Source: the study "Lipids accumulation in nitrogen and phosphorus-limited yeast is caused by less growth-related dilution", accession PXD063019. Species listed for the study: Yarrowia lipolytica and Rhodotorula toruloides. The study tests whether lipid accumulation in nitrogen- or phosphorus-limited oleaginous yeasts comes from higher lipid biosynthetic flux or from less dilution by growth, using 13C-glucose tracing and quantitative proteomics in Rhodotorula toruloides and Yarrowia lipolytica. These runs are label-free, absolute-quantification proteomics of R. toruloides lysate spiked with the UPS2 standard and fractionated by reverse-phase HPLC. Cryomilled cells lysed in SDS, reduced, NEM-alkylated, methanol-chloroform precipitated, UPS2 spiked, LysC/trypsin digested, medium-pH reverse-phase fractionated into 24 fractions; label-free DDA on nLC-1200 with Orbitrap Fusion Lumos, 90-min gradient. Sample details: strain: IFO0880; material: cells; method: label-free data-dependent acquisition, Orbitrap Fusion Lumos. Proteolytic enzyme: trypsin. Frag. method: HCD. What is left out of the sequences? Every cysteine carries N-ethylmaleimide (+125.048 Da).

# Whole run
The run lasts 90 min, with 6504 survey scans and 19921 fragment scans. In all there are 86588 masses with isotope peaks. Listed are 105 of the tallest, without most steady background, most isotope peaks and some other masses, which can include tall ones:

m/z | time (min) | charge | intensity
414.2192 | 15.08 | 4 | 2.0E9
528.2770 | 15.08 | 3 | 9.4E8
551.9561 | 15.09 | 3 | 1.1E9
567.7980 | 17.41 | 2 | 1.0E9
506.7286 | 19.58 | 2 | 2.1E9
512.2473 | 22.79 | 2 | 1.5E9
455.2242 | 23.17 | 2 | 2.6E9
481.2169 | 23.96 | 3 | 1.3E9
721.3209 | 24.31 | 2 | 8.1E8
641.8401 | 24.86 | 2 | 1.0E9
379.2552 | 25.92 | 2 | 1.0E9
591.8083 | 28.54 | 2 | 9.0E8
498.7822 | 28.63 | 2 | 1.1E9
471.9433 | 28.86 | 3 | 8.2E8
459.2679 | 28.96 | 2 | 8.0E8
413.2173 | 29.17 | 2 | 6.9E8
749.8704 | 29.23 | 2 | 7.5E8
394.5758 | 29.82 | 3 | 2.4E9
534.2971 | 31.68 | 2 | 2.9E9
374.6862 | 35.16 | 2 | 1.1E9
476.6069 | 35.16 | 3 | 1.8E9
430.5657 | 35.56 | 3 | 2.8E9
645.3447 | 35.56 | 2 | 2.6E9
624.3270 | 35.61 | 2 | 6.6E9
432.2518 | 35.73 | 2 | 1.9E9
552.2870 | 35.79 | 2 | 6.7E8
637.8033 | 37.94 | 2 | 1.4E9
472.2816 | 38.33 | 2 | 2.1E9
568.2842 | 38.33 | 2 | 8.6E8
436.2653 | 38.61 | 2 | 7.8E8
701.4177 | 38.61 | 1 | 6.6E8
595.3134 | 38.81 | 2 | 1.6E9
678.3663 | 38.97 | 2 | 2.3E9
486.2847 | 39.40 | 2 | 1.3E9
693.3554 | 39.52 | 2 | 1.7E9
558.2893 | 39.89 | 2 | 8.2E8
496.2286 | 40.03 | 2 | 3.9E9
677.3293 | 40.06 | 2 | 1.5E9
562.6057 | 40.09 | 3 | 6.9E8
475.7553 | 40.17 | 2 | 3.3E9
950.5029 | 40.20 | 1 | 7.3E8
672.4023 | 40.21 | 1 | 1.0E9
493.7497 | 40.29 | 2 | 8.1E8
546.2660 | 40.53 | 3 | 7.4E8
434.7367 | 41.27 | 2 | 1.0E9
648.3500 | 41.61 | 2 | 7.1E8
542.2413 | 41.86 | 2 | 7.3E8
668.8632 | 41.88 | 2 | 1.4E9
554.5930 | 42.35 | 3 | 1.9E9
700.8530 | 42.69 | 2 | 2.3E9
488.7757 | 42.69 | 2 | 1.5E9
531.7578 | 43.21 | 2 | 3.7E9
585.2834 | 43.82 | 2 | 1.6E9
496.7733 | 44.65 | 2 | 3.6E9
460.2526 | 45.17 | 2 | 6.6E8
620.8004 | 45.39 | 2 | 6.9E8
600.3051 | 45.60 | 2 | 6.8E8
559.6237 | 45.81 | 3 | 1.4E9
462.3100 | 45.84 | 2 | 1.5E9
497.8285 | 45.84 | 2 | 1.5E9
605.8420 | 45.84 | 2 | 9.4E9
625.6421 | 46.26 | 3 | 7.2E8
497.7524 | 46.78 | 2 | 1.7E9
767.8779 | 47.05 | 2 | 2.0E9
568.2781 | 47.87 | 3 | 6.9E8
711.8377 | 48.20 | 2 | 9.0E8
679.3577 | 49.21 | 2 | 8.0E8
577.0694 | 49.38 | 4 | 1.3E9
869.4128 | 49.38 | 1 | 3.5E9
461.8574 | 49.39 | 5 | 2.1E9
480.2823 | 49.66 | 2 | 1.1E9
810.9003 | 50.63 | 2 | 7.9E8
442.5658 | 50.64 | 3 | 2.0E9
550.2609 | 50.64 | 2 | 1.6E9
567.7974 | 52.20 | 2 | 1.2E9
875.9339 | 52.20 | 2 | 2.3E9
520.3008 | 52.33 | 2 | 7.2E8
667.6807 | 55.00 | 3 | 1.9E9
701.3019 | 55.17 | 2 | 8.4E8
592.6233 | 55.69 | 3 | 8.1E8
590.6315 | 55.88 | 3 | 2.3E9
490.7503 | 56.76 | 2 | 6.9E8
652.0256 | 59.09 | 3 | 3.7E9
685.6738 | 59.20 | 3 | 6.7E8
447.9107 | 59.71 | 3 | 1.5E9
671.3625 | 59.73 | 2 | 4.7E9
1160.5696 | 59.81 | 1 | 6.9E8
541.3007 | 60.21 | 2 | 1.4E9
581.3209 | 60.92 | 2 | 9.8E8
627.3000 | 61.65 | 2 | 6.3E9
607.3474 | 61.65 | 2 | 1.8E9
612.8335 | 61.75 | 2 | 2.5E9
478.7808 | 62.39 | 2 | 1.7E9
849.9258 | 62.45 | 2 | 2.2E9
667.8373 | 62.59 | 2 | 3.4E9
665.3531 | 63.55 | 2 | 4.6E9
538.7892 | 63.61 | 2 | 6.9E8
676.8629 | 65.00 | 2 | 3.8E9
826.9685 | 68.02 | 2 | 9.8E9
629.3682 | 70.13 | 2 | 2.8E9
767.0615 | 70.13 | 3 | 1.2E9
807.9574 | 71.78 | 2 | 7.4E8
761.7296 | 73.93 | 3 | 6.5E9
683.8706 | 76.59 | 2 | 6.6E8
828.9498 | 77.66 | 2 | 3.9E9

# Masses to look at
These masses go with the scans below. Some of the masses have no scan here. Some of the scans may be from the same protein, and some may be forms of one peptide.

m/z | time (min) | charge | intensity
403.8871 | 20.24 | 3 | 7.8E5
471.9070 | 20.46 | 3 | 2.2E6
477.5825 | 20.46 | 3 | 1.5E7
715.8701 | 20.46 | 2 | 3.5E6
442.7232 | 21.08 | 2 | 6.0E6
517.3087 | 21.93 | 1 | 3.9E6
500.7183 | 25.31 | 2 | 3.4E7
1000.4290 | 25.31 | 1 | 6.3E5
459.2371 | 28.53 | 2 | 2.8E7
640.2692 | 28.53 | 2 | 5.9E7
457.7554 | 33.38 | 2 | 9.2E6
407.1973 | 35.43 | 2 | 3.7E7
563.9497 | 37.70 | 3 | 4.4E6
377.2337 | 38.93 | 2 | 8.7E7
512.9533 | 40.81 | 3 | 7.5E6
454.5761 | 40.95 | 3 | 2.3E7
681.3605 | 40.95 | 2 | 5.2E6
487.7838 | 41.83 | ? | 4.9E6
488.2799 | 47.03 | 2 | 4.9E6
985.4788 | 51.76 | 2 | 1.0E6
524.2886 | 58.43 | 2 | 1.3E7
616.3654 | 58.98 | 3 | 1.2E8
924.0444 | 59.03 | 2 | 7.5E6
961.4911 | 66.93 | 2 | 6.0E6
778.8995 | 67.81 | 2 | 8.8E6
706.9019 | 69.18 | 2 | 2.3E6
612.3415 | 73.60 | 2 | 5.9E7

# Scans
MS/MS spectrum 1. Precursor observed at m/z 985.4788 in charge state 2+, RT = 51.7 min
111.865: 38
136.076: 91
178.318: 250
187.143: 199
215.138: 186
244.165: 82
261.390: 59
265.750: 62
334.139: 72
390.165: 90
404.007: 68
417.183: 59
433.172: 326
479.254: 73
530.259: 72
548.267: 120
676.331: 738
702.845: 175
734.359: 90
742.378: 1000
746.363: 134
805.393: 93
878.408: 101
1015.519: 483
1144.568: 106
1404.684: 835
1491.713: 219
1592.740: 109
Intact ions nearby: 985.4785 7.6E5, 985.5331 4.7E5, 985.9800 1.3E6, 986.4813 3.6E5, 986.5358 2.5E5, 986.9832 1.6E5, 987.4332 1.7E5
Fragment assignments:
734.359  y6
805.393  y7 +A
1015.519  y9 +PI
1144.568  y10 +E
1404.684  y12 +PY
702.845  y12 2+
1491.713  y13 +S
746.363  y13 2+
1592.740  y14 +T
878.408  y15 2+ +Y
215.138  b2 +TI
479.254  b4 +YT
548.267  b5-H2O
187.143  a2
390.165  int PYE
136.076  imm Y
Peptide call: TIYTSPYEPIAASEYHK
Probability correct: 99%
Protein: BY PROTMAP: gi|472581288|gb|EMS19032.1| phenylacetyl-CoA ligase [Rhodosporidium toruloides NP11] gi|647399913|emb|CDR44894.1| RHTO0S10e02696g1_1 [Rhodosporidium toruloides] (FGENESH: predicted gene_6.288, A0A0K3CG56)

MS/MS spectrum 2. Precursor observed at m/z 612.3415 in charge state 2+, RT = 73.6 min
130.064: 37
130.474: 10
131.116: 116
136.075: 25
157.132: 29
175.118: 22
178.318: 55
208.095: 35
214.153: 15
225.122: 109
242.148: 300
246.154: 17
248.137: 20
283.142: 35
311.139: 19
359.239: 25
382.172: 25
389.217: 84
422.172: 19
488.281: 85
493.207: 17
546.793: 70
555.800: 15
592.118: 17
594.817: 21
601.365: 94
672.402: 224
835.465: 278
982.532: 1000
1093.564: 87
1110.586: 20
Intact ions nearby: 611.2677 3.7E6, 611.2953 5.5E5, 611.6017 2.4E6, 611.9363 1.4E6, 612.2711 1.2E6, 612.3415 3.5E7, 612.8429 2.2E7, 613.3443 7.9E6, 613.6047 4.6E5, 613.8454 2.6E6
Fragment assignments:
175.118  y1 +R
246.154  y2 +A
359.239  y3 +I
488.281  y4 +E
601.365  y5 +I
672.402  y6 +A
835.465  y7 +Y
982.532  y8 +F
1110.586  y9 +Q
555.800  y9 2+
242.148  b2 +LQ
389.217  b3 +F
1093.564  y9-NH3
546.793  y9-H2O 2+
225.122  b2-NH3
214.153  a2
283.142  int FY-CO
311.139  int FY
382.172  int FYA
136.075  imm Y
Peptide call: LQFYAIEIAR
Probability correct: 99%
Protein: BY PROTMAP: gi|472587268|gb|EMS24767.1| Yst0336-like domain protein [Rhodosporidium toruloides NP11] gi|647401195|emb|CDR47277.1| RHTO0S14e01398g1_1 [Rhodosporidium toruloides] (FGENESH: predicted gene_2.557, A0A0K3CA46)

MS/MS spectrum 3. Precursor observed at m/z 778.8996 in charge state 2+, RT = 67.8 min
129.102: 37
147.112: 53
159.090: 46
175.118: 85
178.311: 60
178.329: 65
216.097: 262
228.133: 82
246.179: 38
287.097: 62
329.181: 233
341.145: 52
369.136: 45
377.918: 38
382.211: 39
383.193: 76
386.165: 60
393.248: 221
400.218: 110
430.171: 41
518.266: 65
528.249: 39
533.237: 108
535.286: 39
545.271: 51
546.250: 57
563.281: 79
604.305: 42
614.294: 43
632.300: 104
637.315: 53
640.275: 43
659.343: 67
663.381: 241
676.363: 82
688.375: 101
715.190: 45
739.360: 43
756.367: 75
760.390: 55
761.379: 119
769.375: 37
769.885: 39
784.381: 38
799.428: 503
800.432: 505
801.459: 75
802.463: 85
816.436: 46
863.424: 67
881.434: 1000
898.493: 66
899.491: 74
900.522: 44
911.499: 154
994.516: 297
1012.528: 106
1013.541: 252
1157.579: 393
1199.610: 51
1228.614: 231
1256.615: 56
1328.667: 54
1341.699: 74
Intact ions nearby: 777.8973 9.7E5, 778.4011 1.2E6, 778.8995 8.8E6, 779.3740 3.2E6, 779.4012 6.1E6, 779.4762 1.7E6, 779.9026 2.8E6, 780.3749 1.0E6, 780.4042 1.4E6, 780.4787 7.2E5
Fragment assignments:
147.112  y1 +K
637.315  y7
784.381  y8 +F
881.434  y9 +P
994.516  y10 +L
1157.579  y11 +Y
1228.614  y12 +A
1341.699  y13 +L
216.097  b2 +TN
329.181  b3 +L
400.218  b4 +A
563.281  b5 +Y
676.363  b6 +L
129.102  y1-H2O
863.424  y9-H2O
382.211  b4-H2O
383.193  b4-NH3
545.271  b5-H2O
546.250  b5-NH3
659.343  b6-NH3
535.286  a5
769.885  parent-H2O 2+
228.133  int NL
Peptide call: TNLAYLPFSSGTTGK
Probability correct: 99%
Protein: BY PROTMAP: gi|472581288|gb|EMS19032.1| phenylacetyl-CoA ligase [Rhodosporidium toruloides NP11] gi|647399913|emb|CDR44894.1| RHTO0S10e02696g1_1 [Rhodosporidium toruloides] (FGENESH: predicted gene_6.288, A0A0K3CG56)

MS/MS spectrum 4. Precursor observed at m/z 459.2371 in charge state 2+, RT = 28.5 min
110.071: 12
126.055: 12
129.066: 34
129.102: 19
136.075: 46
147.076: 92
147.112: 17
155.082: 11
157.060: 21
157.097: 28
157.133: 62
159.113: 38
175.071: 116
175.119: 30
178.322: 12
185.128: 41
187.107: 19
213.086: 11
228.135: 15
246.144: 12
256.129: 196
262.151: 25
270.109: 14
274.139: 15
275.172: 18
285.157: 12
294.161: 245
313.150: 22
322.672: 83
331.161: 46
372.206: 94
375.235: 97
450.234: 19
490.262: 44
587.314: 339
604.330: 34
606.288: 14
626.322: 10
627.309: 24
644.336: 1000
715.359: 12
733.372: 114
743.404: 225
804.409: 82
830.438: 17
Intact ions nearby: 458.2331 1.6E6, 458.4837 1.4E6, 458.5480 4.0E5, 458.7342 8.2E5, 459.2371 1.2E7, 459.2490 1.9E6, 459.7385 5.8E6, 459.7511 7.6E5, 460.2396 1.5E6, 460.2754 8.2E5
Fragment assignments:
175.119  y1 +R
262.151  y2 +S
375.235  y3 +L
490.262  y4 +D
587.314  y5 +P
294.161  y5 2+
644.336  y6 +G
322.672  y6 2+
743.404  y7 +V
372.206  y7 2+
830.438  y8 +S
175.071  b2 +SS
274.139  b3 +V
331.161  b4 +G
285.157  y5-H2O 2+
626.322  y6-H2O
627.309  y6-NH3
157.060  b2-H2O
256.129  b3-H2O
313.150  b4-H2O
147.076  a2
246.144  a3
450.234  parent-H2O 2+
129.102  int VG-CO
155.082  int GP
157.097  int VG
159.113  int SV-CO
187.107  int SV
213.086  int PD
270.109  int GPD
Peptide call: SSVGPDLSR
Probability correct: 99%
Protein: D-lactate dehydrogenase (cytochrome) (AAT19DRAFT_13328, A0A2T0AE67)

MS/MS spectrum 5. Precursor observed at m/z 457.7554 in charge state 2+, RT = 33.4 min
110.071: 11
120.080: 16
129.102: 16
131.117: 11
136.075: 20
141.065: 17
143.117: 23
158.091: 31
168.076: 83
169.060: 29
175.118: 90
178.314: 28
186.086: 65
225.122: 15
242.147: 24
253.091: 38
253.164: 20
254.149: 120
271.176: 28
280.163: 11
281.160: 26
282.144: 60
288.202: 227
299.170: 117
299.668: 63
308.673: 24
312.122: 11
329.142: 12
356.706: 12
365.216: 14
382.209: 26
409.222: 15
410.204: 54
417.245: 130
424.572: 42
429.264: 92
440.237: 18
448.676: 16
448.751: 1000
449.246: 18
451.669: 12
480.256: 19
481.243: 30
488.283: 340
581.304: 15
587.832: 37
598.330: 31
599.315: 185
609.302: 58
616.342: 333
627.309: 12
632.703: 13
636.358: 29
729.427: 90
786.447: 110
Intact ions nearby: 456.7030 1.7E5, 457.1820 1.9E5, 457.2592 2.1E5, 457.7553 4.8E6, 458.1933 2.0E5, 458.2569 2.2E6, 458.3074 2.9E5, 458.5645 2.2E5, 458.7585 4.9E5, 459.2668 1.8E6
Fragment assignments:
175.118  y1 +R
288.202  y2 +L
417.245  y3 +E
488.283  y4 +A
616.342  y5 +Q
308.673  y5 2+
729.427  y6 +I
365.216  y6 2+
786.447  y7 +G
186.086  b2 +QG
299.170  b3 +I
627.309  b6 +QAE
598.330  y5-H2O
599.315  y5-NH3
299.668  y5-H2O 2+
356.706  y6-NH3 2+
168.076  b2-H2O
169.060  b2-NH3
281.160  b3-H2O
282.144  b3-NH3
409.222  b4-H2O
410.204  b4-NH3
480.256  b5-H2O
481.243  b5-NH3
609.302  b6-H2O
158.091  a2
271.176  a3
448.751  parent-H2O 2+
449.246  parent-NH3 2+
242.147  int IQ
Peptide call: QGIQAELR
Probability correct: 99%
Protein: THO complex subunit 1 transcription elongation factor-domain containing protein (FGENESH: predicted gene_10.96, A0A0K3CKD5)

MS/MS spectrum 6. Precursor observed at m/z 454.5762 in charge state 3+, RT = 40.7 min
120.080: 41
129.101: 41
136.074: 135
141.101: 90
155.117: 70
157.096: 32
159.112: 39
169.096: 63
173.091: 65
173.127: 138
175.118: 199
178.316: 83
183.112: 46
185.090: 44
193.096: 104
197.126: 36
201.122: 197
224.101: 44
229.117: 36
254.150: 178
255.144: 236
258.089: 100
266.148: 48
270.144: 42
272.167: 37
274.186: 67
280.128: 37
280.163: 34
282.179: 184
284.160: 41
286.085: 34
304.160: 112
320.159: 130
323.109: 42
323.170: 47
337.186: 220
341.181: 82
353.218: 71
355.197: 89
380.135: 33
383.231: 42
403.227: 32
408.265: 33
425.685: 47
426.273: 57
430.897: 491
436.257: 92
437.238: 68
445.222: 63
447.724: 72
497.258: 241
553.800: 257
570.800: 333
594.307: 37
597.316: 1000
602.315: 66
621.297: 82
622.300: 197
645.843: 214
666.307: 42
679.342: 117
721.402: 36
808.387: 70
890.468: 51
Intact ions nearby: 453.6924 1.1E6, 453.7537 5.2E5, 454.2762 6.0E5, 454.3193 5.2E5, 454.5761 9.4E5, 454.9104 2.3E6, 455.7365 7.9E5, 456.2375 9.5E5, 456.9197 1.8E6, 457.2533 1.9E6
Fragment assignments:
175.118  y1 +R
304.160  y2 +E
447.724  y7 2+
497.258  y8 2+ +V
553.800  y9 2+ +I
597.316  y10 2+ +S
645.843  y11 2+ +P
430.897  y11 3+
169.096  b2 +AP
594.307  b11 2+
141.101  a2
120.080  imm F
Peptide call: APSIVTFRGEER
Probability correct: 95%
Protein: BY PROTMAP: gi|472582732|gb|EMS20403.1| protein of heat shock protein Hsp70 family [Rhodosporidium toruloides NP11] gi|647401986|emb|CDR48293.1| RHTO0S17e00562g1_1 [Rhodosporidium toruloides] (FGENESH: predicted gene_13.127, A0A0K3CT81)

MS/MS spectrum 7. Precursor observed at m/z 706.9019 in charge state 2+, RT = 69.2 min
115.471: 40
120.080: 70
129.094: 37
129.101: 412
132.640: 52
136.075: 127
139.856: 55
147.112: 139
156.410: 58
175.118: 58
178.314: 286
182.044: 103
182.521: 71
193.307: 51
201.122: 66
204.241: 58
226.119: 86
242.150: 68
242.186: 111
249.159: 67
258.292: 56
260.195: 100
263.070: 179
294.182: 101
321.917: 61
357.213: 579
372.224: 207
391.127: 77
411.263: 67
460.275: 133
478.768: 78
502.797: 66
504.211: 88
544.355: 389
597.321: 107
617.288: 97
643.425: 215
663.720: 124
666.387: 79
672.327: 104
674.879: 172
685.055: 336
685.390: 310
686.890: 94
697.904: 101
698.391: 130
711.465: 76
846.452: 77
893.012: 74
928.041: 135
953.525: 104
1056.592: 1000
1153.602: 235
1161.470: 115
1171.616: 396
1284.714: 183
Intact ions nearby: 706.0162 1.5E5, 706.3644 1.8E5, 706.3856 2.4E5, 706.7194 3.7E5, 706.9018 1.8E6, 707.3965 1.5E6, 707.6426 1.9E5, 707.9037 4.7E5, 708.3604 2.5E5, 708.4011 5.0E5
Fragment assignments:
147.112  y1 +K
260.195  y2 +L
460.275  y4 +AE
846.452  y8
1056.592  y10 +PI
1171.616  y11 +D
1284.714  y12 +L
242.186  b2 +KL
357.213  b3 +D
953.525  b9
1153.602  b11 +AE
129.101  y1-H2O
697.904  parent-H2O 2+
698.391  parent-NH3 2+
597.321  int PIASLD
Peptide call: KLDPIASLDAELK
Probability correct: 99%
Protein: ChAPs family protein (Rt10032_c04g1751, A0A511KE86)

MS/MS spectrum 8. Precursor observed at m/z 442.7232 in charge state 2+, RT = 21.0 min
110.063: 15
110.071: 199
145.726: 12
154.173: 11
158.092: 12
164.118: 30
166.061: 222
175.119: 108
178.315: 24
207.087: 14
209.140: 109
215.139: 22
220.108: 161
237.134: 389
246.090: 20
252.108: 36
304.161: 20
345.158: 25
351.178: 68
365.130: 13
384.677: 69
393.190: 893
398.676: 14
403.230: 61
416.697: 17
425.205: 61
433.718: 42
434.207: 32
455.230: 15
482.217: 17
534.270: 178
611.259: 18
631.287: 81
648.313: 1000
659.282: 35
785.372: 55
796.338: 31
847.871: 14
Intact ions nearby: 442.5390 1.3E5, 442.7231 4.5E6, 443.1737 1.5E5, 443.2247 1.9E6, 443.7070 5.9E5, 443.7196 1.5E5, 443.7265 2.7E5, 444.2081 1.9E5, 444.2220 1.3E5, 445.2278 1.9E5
Fragment assignments:
175.119  y1 +R
304.161  y2 +E
403.230  y3 +V
534.270  y4 +M
648.313  y5 +N
785.372  y6 +H
393.190  y6 2+
237.134  b2 +VH
351.178  b3 +N
482.217  b4 +M
158.092  y1-NH3
631.287  y5-NH3
384.677  y6-NH3 2+
209.140  a2
433.718  parent-H2O 2+
434.207  parent-NH3 2+
246.090  int NM
252.108  int HN
345.158  int NMV
110.071  imm H
Peptide call: VHNMVER
Probability correct: 99%
Protein: D-lactate dehydrogenase (cytochrome) (AAT19DRAFT_13328, A0A2T0AE67)

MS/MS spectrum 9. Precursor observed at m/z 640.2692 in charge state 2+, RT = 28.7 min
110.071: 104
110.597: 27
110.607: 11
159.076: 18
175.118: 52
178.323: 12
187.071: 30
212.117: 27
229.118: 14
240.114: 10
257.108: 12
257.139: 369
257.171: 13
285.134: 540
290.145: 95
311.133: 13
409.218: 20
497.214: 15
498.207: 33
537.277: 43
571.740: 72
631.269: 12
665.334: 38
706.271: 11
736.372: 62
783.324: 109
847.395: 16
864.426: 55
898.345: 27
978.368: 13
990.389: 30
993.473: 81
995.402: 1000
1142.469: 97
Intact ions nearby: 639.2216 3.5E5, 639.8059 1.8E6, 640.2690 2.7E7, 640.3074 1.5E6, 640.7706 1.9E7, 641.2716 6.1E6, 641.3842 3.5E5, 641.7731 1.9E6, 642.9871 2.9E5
Fragment assignments:
175.118  y1 +R
290.145  y2 +D
783.324  y6
898.345  y7 +D
995.402  y8 +P
498.207  y8 2+
1142.469  y9 +F
571.740  y9 2+
285.134  b2 +HF
497.214  b4 +PD
990.389  b8
978.368  y8-NH3
257.139  a2
631.269  parent-H2O 2+
110.071  imm H
Peptide call: HFPDYQSDDR
Probability correct: 99%
Protein: BY PROTMAP: gi|472587268|gb|EMS24767.1| Yst0336-like domain protein [Rhodosporidium toruloides NP11] gi|647401195|emb|CDR47277.1| RHTO0S14e01398g1_1 [Rhodosporidium toruloides] (FGENESH: predicted gene_2.557, A0A0K3CA46)

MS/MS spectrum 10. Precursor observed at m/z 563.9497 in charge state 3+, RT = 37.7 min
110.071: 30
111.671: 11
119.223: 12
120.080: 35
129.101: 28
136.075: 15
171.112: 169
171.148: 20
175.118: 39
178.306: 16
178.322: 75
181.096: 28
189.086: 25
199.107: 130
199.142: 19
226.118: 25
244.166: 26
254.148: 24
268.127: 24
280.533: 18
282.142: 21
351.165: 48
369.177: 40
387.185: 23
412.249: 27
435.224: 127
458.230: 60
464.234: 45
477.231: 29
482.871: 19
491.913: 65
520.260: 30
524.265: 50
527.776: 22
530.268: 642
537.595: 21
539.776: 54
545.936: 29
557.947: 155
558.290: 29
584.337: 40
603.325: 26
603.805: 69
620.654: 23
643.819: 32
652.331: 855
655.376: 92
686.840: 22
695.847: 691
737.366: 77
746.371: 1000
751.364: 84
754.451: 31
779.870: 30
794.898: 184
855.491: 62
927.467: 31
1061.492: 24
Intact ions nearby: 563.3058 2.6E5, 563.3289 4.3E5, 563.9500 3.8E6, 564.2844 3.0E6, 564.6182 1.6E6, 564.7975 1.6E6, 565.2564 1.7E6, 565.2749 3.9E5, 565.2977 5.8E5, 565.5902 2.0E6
Fragment assignments:
175.118  y1 +R
603.325  y5
539.776  y9 2+
603.805  y10 2+ +Q
652.331  y11 2+ +P
695.847  y12 2+ +S
464.234  y12 3+
746.371  y13 2+ +T
794.898  y14 2+ +P
530.268  y14 3+
199.107  b2 +TP
387.185  b4 +TS
643.819  y11-NH3 2+
686.840  y12-H2O 2+
737.366  y13-H2O 2+
181.096  b2-H2O
282.142  b3-H2O
369.177  b4-H2O
171.112  a2
557.947  parent-H2O 3+
189.086  int TS
226.118  int PQ
120.080  imm F
Peptide call: TPTSPQMSTRPFPSR
Probability correct: 99%
Protein: PQ loop repeat-domain containing protein (AAT19DRAFT_15383, A0A2T0A7B9)

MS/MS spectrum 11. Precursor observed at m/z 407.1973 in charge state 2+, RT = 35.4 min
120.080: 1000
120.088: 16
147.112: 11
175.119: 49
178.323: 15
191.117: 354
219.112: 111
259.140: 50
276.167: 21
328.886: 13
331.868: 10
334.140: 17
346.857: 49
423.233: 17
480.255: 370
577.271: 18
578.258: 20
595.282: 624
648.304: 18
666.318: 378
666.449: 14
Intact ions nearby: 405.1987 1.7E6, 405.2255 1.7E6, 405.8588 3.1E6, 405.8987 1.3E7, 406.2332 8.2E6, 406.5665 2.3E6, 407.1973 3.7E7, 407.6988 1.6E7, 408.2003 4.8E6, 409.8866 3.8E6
Fragment assignments:
175.119  y1 +R
276.167  y2 +T
423.233  y3 +F
480.255  y4 +G
595.282  y5 +D
666.318  y6 +A
219.112  b2 +FA
334.140  b3 +D
259.140  y2-NH3
577.271  y5-H2O
578.258  y5-NH3
648.304  y6-H2O
191.117  a2
120.080  imm F
Peptide call: FADGFTR
Probability correct: 99%
Protein: BY PROTMAP: gi|472581288|gb|EMS19032.1| phenylacetyl-CoA ligase [Rhodosporidium toruloides NP11] gi|647399913|emb|CDR44894.1| RHTO0S10e02696g1_1 [Rhodosporidium toruloides] (FGENESH: predicted gene_6.288, A0A0K3CG56)

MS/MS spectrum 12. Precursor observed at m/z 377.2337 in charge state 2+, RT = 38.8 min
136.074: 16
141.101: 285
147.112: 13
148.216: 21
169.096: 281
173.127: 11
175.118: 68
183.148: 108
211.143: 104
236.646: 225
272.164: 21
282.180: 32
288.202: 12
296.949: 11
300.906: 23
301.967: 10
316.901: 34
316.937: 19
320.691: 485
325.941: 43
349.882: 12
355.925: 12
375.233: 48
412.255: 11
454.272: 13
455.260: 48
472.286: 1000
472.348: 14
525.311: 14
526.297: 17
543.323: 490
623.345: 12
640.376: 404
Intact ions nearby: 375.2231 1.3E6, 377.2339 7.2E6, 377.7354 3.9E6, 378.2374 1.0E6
Fragment assignments:
175.118  y1 +R
288.202  y2 +L
375.233  y3 +S
472.286  y4 +P
236.646  y4 2+
543.323  y5 +A
272.164  y5 2+
640.376  y6 +P
320.691  y6 2+
211.143  b2 +LP
282.180  b3 +A
454.272  y4-H2O
455.260  y4-NH3
525.311  y5-H2O
526.297  y5-NH3
623.345  y6-NH3
183.148  a2
141.101  int PA-CO
169.096  int PA
Peptide call: LPAPSLR
Probability correct: 95%
Protein: ChAPs family protein (Rt10032_c04g1751, A0A511KE86)

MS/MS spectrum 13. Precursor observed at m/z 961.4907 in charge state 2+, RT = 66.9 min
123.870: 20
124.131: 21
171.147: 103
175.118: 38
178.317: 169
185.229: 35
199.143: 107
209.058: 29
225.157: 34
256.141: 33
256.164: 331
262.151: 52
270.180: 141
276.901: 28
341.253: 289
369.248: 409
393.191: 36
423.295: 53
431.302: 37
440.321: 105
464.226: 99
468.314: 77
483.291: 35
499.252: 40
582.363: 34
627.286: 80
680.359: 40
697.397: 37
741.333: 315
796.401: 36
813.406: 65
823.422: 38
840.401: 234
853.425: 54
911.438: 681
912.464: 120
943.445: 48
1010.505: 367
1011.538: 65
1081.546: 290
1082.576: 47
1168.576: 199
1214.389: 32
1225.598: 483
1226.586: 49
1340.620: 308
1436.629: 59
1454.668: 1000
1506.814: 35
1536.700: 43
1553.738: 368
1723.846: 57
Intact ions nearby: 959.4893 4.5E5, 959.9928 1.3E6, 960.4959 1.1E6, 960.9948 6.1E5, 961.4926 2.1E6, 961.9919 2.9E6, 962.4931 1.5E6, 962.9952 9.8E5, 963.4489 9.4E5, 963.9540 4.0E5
Fragment assignments:
175.118  y1 +R
262.151  y2 +S
393.191  y3 +M
464.226  y4 +A
627.286  y5 +Y
741.333  y6 +N
840.401  y7 +V
911.438  y8 +A
1010.505  y9 +V
1081.546  y10 +A
1168.576  y11 +S
1225.598  y12 +G
1340.620  y13 +D
1454.668  y14 +N
1553.738  y15 +V
1723.846  y17 +GL
199.143  b2 +VV
256.164  b3 +G
369.248  b4 +L
468.314  b5 +V
582.363  b6 +N
697.397  b7 +D
912.464  b10 +GSA
1011.538  b11 +V
1082.576  b12 +A
1536.700  y15-NH3
853.425  y17-H2O 2+
680.359  b7-NH3
823.422  b9-H2O
171.147  a2
341.253  a4
440.321  a5
270.180  int VGL
Peptide call: VVGLVNDGSAVAVNYAMSR
Probability correct: 99%
Protein: BY PROTMAP: gi|472582732|gb|EMS20403.1| protein of heat shock protein Hsp70 family [Rhodosporidium toruloides NP11] gi|647401986|emb|CDR48293.1| RHTO0S17e00562g1_1 [Rhodosporidium toruloides] (FGENESH: predicted gene_13.127, A0A0K3CT81)

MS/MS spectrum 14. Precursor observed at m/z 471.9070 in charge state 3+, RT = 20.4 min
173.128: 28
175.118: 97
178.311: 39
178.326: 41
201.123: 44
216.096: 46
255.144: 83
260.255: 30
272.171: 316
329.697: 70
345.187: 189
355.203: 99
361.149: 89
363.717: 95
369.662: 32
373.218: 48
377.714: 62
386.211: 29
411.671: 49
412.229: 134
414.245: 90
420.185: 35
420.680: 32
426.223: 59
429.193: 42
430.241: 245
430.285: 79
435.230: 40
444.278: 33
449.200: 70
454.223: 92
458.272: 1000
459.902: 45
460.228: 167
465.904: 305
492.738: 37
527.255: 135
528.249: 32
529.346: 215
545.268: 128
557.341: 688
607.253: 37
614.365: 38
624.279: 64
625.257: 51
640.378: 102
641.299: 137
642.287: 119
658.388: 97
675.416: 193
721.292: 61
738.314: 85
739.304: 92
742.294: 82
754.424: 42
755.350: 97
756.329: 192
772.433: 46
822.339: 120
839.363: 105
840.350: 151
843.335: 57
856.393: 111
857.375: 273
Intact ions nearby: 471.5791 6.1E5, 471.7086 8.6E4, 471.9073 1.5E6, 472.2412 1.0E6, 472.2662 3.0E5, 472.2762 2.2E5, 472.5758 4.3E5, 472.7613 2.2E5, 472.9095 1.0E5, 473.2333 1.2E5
Fragment assignments:
175.118  y1 +R
272.171  y2 +P
373.218  y3 +T
430.241  y4 +G
545.268  y5 +D
642.287  y6 +N(-17.03)
756.329  y7 +N
857.375  y8 +T
429.193  y8 2+
345.187  b3 +RST
458.272  b4 +L
557.341  b5 +V
658.388  b6 +T
329.697  b6 2+
772.433  b7 +N
435.230  b8 2+ +N(-17.03)
492.738  b9 2+ +D
255.144  y2-NH3
355.203  y3-H2O
412.229  y4-H2O
527.255  y5-H2O
528.249  y5-NH3
624.279  y6-H2O
625.257  y6-NH3
738.314  y7-H2O
739.304  y7-NH3
369.662  y7-H2O 2+
839.363  y8-H2O
840.350  y8-NH3
420.185  y8-H2O 2+
420.680  y8-NH3 2+
640.378  b6-H2O
754.424  b7-H2O
377.714  b7-H2O 2+
426.223  b8-H2O 2+
529.346  a5
465.904  parent-H2O 3+
173.128  int VT-CO
201.123  int VT
216.096  int TN
Peptide call: RSTLVTNN(-17.03)DGTPR
Probability correct: 75%
Protein: RHTO0S09e01882g1_1 (RHTO0S_09e01882g, A0A061B375), if the peptide is right

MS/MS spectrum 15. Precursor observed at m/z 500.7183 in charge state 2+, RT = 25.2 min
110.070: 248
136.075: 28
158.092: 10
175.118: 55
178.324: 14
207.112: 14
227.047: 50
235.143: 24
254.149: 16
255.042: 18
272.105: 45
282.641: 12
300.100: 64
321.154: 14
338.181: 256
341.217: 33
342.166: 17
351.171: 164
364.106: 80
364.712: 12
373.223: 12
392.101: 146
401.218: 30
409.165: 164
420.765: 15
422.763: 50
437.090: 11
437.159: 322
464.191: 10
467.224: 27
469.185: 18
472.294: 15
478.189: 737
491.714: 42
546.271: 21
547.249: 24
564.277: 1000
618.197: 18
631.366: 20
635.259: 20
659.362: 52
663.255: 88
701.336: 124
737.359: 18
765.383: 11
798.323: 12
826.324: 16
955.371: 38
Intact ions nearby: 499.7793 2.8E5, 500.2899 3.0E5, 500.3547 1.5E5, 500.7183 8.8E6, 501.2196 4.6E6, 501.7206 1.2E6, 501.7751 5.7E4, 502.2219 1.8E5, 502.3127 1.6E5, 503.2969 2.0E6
Fragment assignments:
175.118  y1 +R
338.181  y2 +Y
467.224  y3 +E
564.277  y4 +P
282.641  y4 2+
701.336  y5 +H
351.171  y5 2+
300.100  b2 +CA
437.159  b3 +H
663.255  b5 +PE
826.324  b6 +Y
158.092  y1-NH3
321.154  y2-NH3
546.271  y4-H2O
547.249  y4-NH3
342.166  y5-H2O 2+
272.105  a2
409.165  a3
635.259  a5
798.323  a6
491.714  parent-H2O 2+
110.070  imm H
136.075  imm Y
Peptide call: CAHPEYR
Probability correct: 99%
Protein: Acetyl-CoA hydrolase (AAT19DRAFT_13797, A0A2T0A9S8)

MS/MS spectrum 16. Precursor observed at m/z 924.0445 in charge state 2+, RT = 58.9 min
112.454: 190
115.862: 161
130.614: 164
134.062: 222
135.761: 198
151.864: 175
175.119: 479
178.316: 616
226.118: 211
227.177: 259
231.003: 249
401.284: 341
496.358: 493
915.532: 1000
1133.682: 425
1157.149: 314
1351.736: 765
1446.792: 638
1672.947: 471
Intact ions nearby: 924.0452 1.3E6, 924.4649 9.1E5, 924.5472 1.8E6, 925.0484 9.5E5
Fragment assignments:
175.119  y1 +R
401.284  y3 +II
1351.736  y12
227.177  b2 +LL
496.358  b4 +LR
1133.682  b10
1446.792  b13 +SPE
1672.947  b15 +II
915.532  parent-NH3 2+
226.118  int PQ
Peptide call: LLLRPQQVANSPEIIR
Probability correct: 90%
Protein: Acetyl-CoA hydrolase (AAT19DRAFT_13797, A0A2T0A9S8)

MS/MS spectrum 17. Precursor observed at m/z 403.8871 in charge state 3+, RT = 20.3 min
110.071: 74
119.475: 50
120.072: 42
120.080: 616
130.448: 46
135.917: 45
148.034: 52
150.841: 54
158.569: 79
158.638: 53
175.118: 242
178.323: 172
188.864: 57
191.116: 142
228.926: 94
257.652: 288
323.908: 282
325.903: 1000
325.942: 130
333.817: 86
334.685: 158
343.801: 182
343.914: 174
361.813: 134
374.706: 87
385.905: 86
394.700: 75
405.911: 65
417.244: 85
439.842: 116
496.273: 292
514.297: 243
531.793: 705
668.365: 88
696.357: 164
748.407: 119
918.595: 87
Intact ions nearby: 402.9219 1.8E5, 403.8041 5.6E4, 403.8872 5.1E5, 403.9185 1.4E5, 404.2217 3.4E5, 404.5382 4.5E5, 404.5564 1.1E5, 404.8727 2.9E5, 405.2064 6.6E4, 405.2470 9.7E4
Fragment assignments:
175.118  y1 +R
417.244  y3 +LE
514.297  y4 +P
257.652  y4 2+
748.407  y6 +PH
374.706  y6 2+
496.273  y8 2+ +SR
531.793  y9 2+ +A
696.357  b6
191.116  a2
668.365  a6
110.071  imm H
120.080  imm F
Peptide call: FASRPHPLER
Probability correct: 99%
Protein: D-lactate dehydrogenase (cytochrome) (AAT19DRAFT_13328, A0A2T0AE67)

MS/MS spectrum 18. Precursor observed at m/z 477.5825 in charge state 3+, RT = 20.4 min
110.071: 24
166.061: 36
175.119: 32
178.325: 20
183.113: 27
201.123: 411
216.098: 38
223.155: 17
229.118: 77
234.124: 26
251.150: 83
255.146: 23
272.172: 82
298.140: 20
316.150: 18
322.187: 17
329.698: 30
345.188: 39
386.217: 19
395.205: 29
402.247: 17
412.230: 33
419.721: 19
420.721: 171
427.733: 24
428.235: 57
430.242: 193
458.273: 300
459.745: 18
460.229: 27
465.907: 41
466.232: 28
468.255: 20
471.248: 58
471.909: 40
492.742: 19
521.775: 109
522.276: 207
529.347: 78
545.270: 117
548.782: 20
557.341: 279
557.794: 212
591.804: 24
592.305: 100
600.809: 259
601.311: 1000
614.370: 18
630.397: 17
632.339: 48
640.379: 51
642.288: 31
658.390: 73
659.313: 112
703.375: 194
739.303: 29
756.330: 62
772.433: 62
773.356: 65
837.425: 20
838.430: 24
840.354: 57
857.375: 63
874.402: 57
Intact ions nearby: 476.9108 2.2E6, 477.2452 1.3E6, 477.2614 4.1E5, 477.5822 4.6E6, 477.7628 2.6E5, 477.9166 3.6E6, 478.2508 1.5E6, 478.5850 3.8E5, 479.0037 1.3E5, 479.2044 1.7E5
Fragment assignments:
175.119  y1 +R
272.172  y2 +P
430.242  y4 +GT
545.270  y5 +D
659.313  y6 +N
773.356  y7 +N
874.402  y8 +T
345.188  b3 +RST
458.273  b4 +L
557.341  b5 +V
658.390  b6 +T
329.698  b6 2+
772.433  b7 +N
255.146  y2-NH3
412.230  y4-H2O
642.288  y6-NH3
756.330  y7-NH3
857.375  y8-NH3
640.379  b6-H2O
492.742  b9-NH3 2+
529.347  a5
630.397  a6
471.909  parent-NH3 3+
Peptide call: RSTLVTNNDGTPR
Probability correct: 99%
Protein: RHTO0S09e01882g1_1 (RHTO0S_09e01882g, A0A061B375)

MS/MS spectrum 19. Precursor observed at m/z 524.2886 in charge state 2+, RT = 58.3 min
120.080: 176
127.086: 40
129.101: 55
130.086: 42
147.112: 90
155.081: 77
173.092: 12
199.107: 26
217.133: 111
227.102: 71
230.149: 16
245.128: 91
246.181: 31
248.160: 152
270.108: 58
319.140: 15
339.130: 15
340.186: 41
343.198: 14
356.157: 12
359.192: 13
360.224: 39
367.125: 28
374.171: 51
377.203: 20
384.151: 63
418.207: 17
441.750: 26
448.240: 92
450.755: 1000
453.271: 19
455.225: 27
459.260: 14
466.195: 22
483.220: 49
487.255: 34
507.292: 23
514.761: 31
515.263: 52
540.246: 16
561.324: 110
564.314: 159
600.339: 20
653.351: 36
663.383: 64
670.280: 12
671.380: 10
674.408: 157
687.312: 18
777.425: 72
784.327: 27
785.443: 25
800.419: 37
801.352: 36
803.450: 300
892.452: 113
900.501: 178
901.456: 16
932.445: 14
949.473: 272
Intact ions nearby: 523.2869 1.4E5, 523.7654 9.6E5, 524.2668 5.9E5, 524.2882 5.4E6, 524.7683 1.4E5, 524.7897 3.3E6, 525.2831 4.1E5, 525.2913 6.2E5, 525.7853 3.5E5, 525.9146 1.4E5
Fragment assignments:
147.112  y1 +K
248.160  y2 +T
377.203  y3 +E
448.240  y4 +A
561.324  y5 +I
674.408  y6 +L
803.450  y7 +E
900.501  y8 +P
450.755  y8 2+
245.128  b2 +FP
374.171  b3 +E
487.255  b4 +L
600.339  b5 +I
671.380  b6 +A
800.419  b7 +E
129.101  y1-H2O
130.086  y1-NH3
230.149  y2-H2O
359.192  y3-H2O
785.443  y7-H2O
441.750  y8-H2O 2+
356.157  b3-H2O
217.133  a2
459.260  a4
199.107  int PE-CO
227.102  int PE
340.186  int PEL
453.271  int PELI
653.351  int PELIAE
120.080  imm F
Peptide call: FPELIAETK
Probability correct: 99%
Protein: D-lactate dehydrogenase (cytochrome) (AAT19DRAFT_13328, A0A2T0AE67)

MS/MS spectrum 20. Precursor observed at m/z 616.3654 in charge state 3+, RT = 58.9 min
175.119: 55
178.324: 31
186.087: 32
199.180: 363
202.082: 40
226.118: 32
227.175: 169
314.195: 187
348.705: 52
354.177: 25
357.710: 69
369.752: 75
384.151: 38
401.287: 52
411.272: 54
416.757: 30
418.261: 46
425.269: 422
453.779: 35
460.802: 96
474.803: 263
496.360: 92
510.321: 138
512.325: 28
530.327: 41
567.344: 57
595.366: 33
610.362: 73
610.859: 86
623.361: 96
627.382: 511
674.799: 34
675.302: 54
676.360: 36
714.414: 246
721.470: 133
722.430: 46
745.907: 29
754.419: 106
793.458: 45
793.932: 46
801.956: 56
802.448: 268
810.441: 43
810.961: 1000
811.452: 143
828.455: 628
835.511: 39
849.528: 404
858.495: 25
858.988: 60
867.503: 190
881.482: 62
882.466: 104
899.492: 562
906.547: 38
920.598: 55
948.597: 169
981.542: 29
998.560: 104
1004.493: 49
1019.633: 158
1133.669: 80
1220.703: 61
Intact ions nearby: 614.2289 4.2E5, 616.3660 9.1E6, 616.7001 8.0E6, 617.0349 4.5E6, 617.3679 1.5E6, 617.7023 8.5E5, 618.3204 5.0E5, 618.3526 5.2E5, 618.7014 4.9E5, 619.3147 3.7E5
Same neutral mass as scan 16, in a different charge state and at about the same time. The peaks in common include scan 16's b2, b4, b10, y1 and y3.
Fragment assignments:
175.119  y1 +R
401.287  y3 +II
530.327  y4 +E
627.382  y5 +P
314.195  y5 2+
714.414  y6 +S
357.710  y6 2+
828.455  y7 +N
899.492  y8 +A
998.560  y9 +V
754.419  y13 2+
810.961  y14 2+ +L
867.503  y15 2+ +L
227.175  b2 +LL
496.360  b4 +LR
721.470  b6 +PQ
849.528  b7 +Q
425.269  b7 2+
948.597  b8 +V
474.803  b8 2+
1019.633  b9 +A
510.321  b9 2+
1133.669  b10 +N
567.344  b10 2+
1220.703  b11 +S
610.859  b11 2+
348.705  y6-H2O 2+
810.441  y7-H2O
881.482  y8-H2O
882.466  y8-NH3
981.542  y9-NH3
745.907  y13-NH3 2+
801.956  y14-H2O 2+
802.448  y14-NH3 2+
858.495  y15-H2O 2+
858.988  y15-NH3 2+
416.757  b7-NH3 2+
199.180  a2
920.598  a8
610.362  parent-H2O 3+
186.087  int AN
202.082  int NS
226.118  int PQ
354.177  int PQQ
Peptide call: LLLRPQQVANSPEIIR
Probability correct: 99%
Protein: Acetyl-CoA hydrolase (AAT19DRAFT_13797, A0A2T0A9S8)

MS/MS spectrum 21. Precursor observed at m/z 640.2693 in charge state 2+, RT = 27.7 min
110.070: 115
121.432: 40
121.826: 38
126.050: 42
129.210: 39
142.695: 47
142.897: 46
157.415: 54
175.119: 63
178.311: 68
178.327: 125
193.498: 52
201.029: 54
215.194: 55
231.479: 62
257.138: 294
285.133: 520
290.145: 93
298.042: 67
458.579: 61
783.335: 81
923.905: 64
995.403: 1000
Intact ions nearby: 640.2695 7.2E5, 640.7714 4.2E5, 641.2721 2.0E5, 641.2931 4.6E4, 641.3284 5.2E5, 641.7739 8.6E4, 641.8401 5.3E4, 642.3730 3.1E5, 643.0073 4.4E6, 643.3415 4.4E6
Same precursor as scan 9. Recurring here: scan 9's b2, y1, y2 and y8.
Fragment assignments:
175.119  y1 +R
290.145  y2 +D
995.403  y8
285.133  b2 +HF
257.138  a2
110.070  imm H
Peptide call: HFPDYQSDDR
Probability correct: 90%
Protein: BY PROTMAP: gi|472587268|gb|EMS24767.1| Yst0336-like domain protein [Rhodosporidium toruloides NP11] gi|647401195|emb|CDR47277.1| RHTO0S14e01398g1_1 [Rhodosporidium toruloides] (FGENESH: predicted gene_2.557, A0A0K3CA46)

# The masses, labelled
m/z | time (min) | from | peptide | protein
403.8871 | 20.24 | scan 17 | FASRPHPLER | D-lactate dehydrogenase (cytochrome) (A0A2T0AE67)
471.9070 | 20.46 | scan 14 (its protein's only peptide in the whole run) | RSTLVTNN(-17.03)DGTPR (uncertain) | RHTO0S09e01882g1_1 (A0A061B375), if the peptide is right (rests on one peptide)
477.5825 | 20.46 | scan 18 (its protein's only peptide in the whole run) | RSTLVTNNDGTPR | RHTO0S09e01882g1_1 (A0A061B375) (rests on one peptide)
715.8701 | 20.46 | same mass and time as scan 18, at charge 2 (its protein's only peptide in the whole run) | RSTLVTNNDGTPR | RHTO0S09e01882g1_1 (A0A061B375) (rests on one peptide)
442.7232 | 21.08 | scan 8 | VHNMVER | D-lactate dehydrogenase (cytochrome) (A0A2T0AE67)
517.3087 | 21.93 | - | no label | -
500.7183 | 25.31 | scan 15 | CAHPEYR | Acetyl-CoA hydrolase (A0A2T0A9S8)
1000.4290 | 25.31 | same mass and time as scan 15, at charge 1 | CAHPEYR | Acetyl-CoA hydrolase (A0A2T0A9S8)
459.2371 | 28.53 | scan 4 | SSVGPDLSR | D-lactate dehydrogenase (cytochrome) (A0A2T0AE67)
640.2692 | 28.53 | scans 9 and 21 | HFPDYQSDDR | BY PROTMAP: gi|472587268|gb|EMS24767.1| Yst0336-like domain protein [Rhodosporidium toruloides NP11] gi|647401195|emb|CDR47277.1| RHTO0S14e01398g1_1 [Rhodosporidium toruloides] (A0A0K3CA46)
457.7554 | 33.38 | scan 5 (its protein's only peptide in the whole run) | QGIQAELR | THO complex subunit 1 transcription elongation factor-domain containing protein (A0A0K3CKD5) (rests on one peptide)
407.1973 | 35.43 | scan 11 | FADGFTR | BY PROTMAP: gi|472581288|gb|EMS19032.1| phenylacetyl-CoA ligase [Rhodosporidium toruloides NP11] gi|647399913|emb|CDR44894.1| RHTO0S10e02696g1_1 [Rhodosporidium toruloides] (A0A0K3CG56)
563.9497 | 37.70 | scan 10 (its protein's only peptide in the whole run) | TPTSPQMSTRPFPSR | PQ loop repeat-domain containing protein (A0A2T0A7B9) (rests on one peptide)
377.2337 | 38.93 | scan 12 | LPAPSLR | ChAPs family protein (A0A511KE86)
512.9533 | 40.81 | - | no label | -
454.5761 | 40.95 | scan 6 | APSIVTFRGEER | BY PROTMAP: gi|472582732|gb|EMS20403.1| protein of heat shock protein Hsp70 family [Rhodosporidium toruloides NP11] gi|647401986|emb|CDR48293.1| RHTO0S17e00562g1_1 [Rhodosporidium toruloides] (A0A0K3CT81)
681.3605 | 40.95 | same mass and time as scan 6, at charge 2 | APSIVTFRGEER | BY PROTMAP: gi|472582732|gb|EMS20403.1| protein of heat shock protein Hsp70 family [Rhodosporidium toruloides NP11] gi|647401986|emb|CDR48293.1| RHTO0S17e00562g1_1 [Rhodosporidium toruloides] (A0A0K3CT81)
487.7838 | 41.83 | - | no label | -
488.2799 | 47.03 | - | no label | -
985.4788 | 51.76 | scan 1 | TIYTSPYEPIAASEYHK | BY PROTMAP: gi|472581288|gb|EMS19032.1| phenylacetyl-CoA ligase [Rhodosporidium toruloides NP11] gi|647399913|emb|CDR44894.1| RHTO0S10e02696g1_1 [Rhodosporidium toruloides] (A0A0K3CG56)
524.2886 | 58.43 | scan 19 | FPELIAETK | D-lactate dehydrogenase (cytochrome) (A0A2T0AE67)
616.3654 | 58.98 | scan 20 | LLLRPQQVANSPEIIR | Acetyl-CoA hydrolase (A0A2T0A9S8)
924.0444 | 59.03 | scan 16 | LLLRPQQVANSPEIIR | Acetyl-CoA hydrolase (A0A2T0A9S8)
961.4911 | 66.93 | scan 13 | VVGLVNDGSAVAVNYAMSR | BY PROTMAP: gi|472582732|gb|EMS20403.1| protein of heat shock protein Hsp70 family [Rhodosporidium toruloides NP11] gi|647401986|emb|CDR48293.1| RHTO0S17e00562g1_1 [Rhodosporidium toruloides] (A0A0K3CT81)
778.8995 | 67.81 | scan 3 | TNLAYLPFSSGTTGK | BY PROTMAP: gi|472581288|gb|EMS19032.1| phenylacetyl-CoA ligase [Rhodosporidium toruloides NP11] gi|647399913|emb|CDR44894.1| RHTO0S10e02696g1_1 [Rhodosporidium toruloides] (A0A0K3CG56)
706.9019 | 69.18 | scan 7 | KLDPIASLDAELK | ChAPs family protein (A0A511KE86)
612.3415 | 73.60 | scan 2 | LQFYAIEIAR | BY PROTMAP: gi|472587268|gb|EMS24767.1| Yst0336-like domain protein [Rhodosporidium toruloides NP11] gi|647401195|emb|CDR47277.1| RHTO0S14e01398g1_1 [Rhodosporidium toruloides] (A0A0K3CA46)

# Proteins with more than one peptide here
- Scans 1, 3 and 11: 3 peptides of BY PROTMAP: gi|472581288|gb|EMS19032.1| phenylacetyl-CoA ligase [Rhodosporidium toruloides NP11] gi|647399913|emb|CDR44894.1| RHTO0S10e02696g1_1 [Rhodosporidium toruloides] (FGENESH: predicted gene_6.288, A0A0K3CG56). These scans cover residues 2-18, 61-67 and 191-205 of its 553 residues.
- Scans 2, 9 and 21: 2 peptides of BY PROTMAP: gi|472587268|gb|EMS24767.1| Yst0336-like domain protein [Rhodosporidium toruloides NP11] gi|647401195|emb|CDR47277.1| RHTO0S14e01398g1_1 [Rhodosporidium toruloides] (FGENESH: predicted gene_2.557, A0A0K3CA46). These scans cover residues 82-91 and 153-162 of its 178 residues.
- Scans 4, 8, 17 and 19: 4 peptides of D-lactate dehydrogenase (cytochrome) (AAT19DRAFT_13328, A0A2T0AE67). These scans cover residues 22-31, 314-322, 477-485 and 525-531 of its 593 residues.
- Scans 6 and 13: 2 peptides of BY PROTMAP: gi|472582732|gb|EMS20403.1| protein of heat shock protein Hsp70 family [Rhodosporidium toruloides NP11] gi|647401986|emb|CDR48293.1| RHTO0S17e00562g1_1 [Rhodosporidium toruloides] (FGENESH: predicted gene_13.127, A0A0K3CT81). These scans cover residues 70-81 and 198-216 of its 891 residues.
- Scans 7 and 12: 2 peptides of ChAPs family protein (Rt10032_c04g1751, A0A511KE86). These scans cover residues 172-184 and 389-395 of its 764 residues.
- Scans 15, 16 and 20: 2 peptides of Acetyl-CoA hydrolase (AAT19DRAFT_13797, A0A2T0A9S8). These scans cover residues 359-374 and 482-488 of its 536 residues.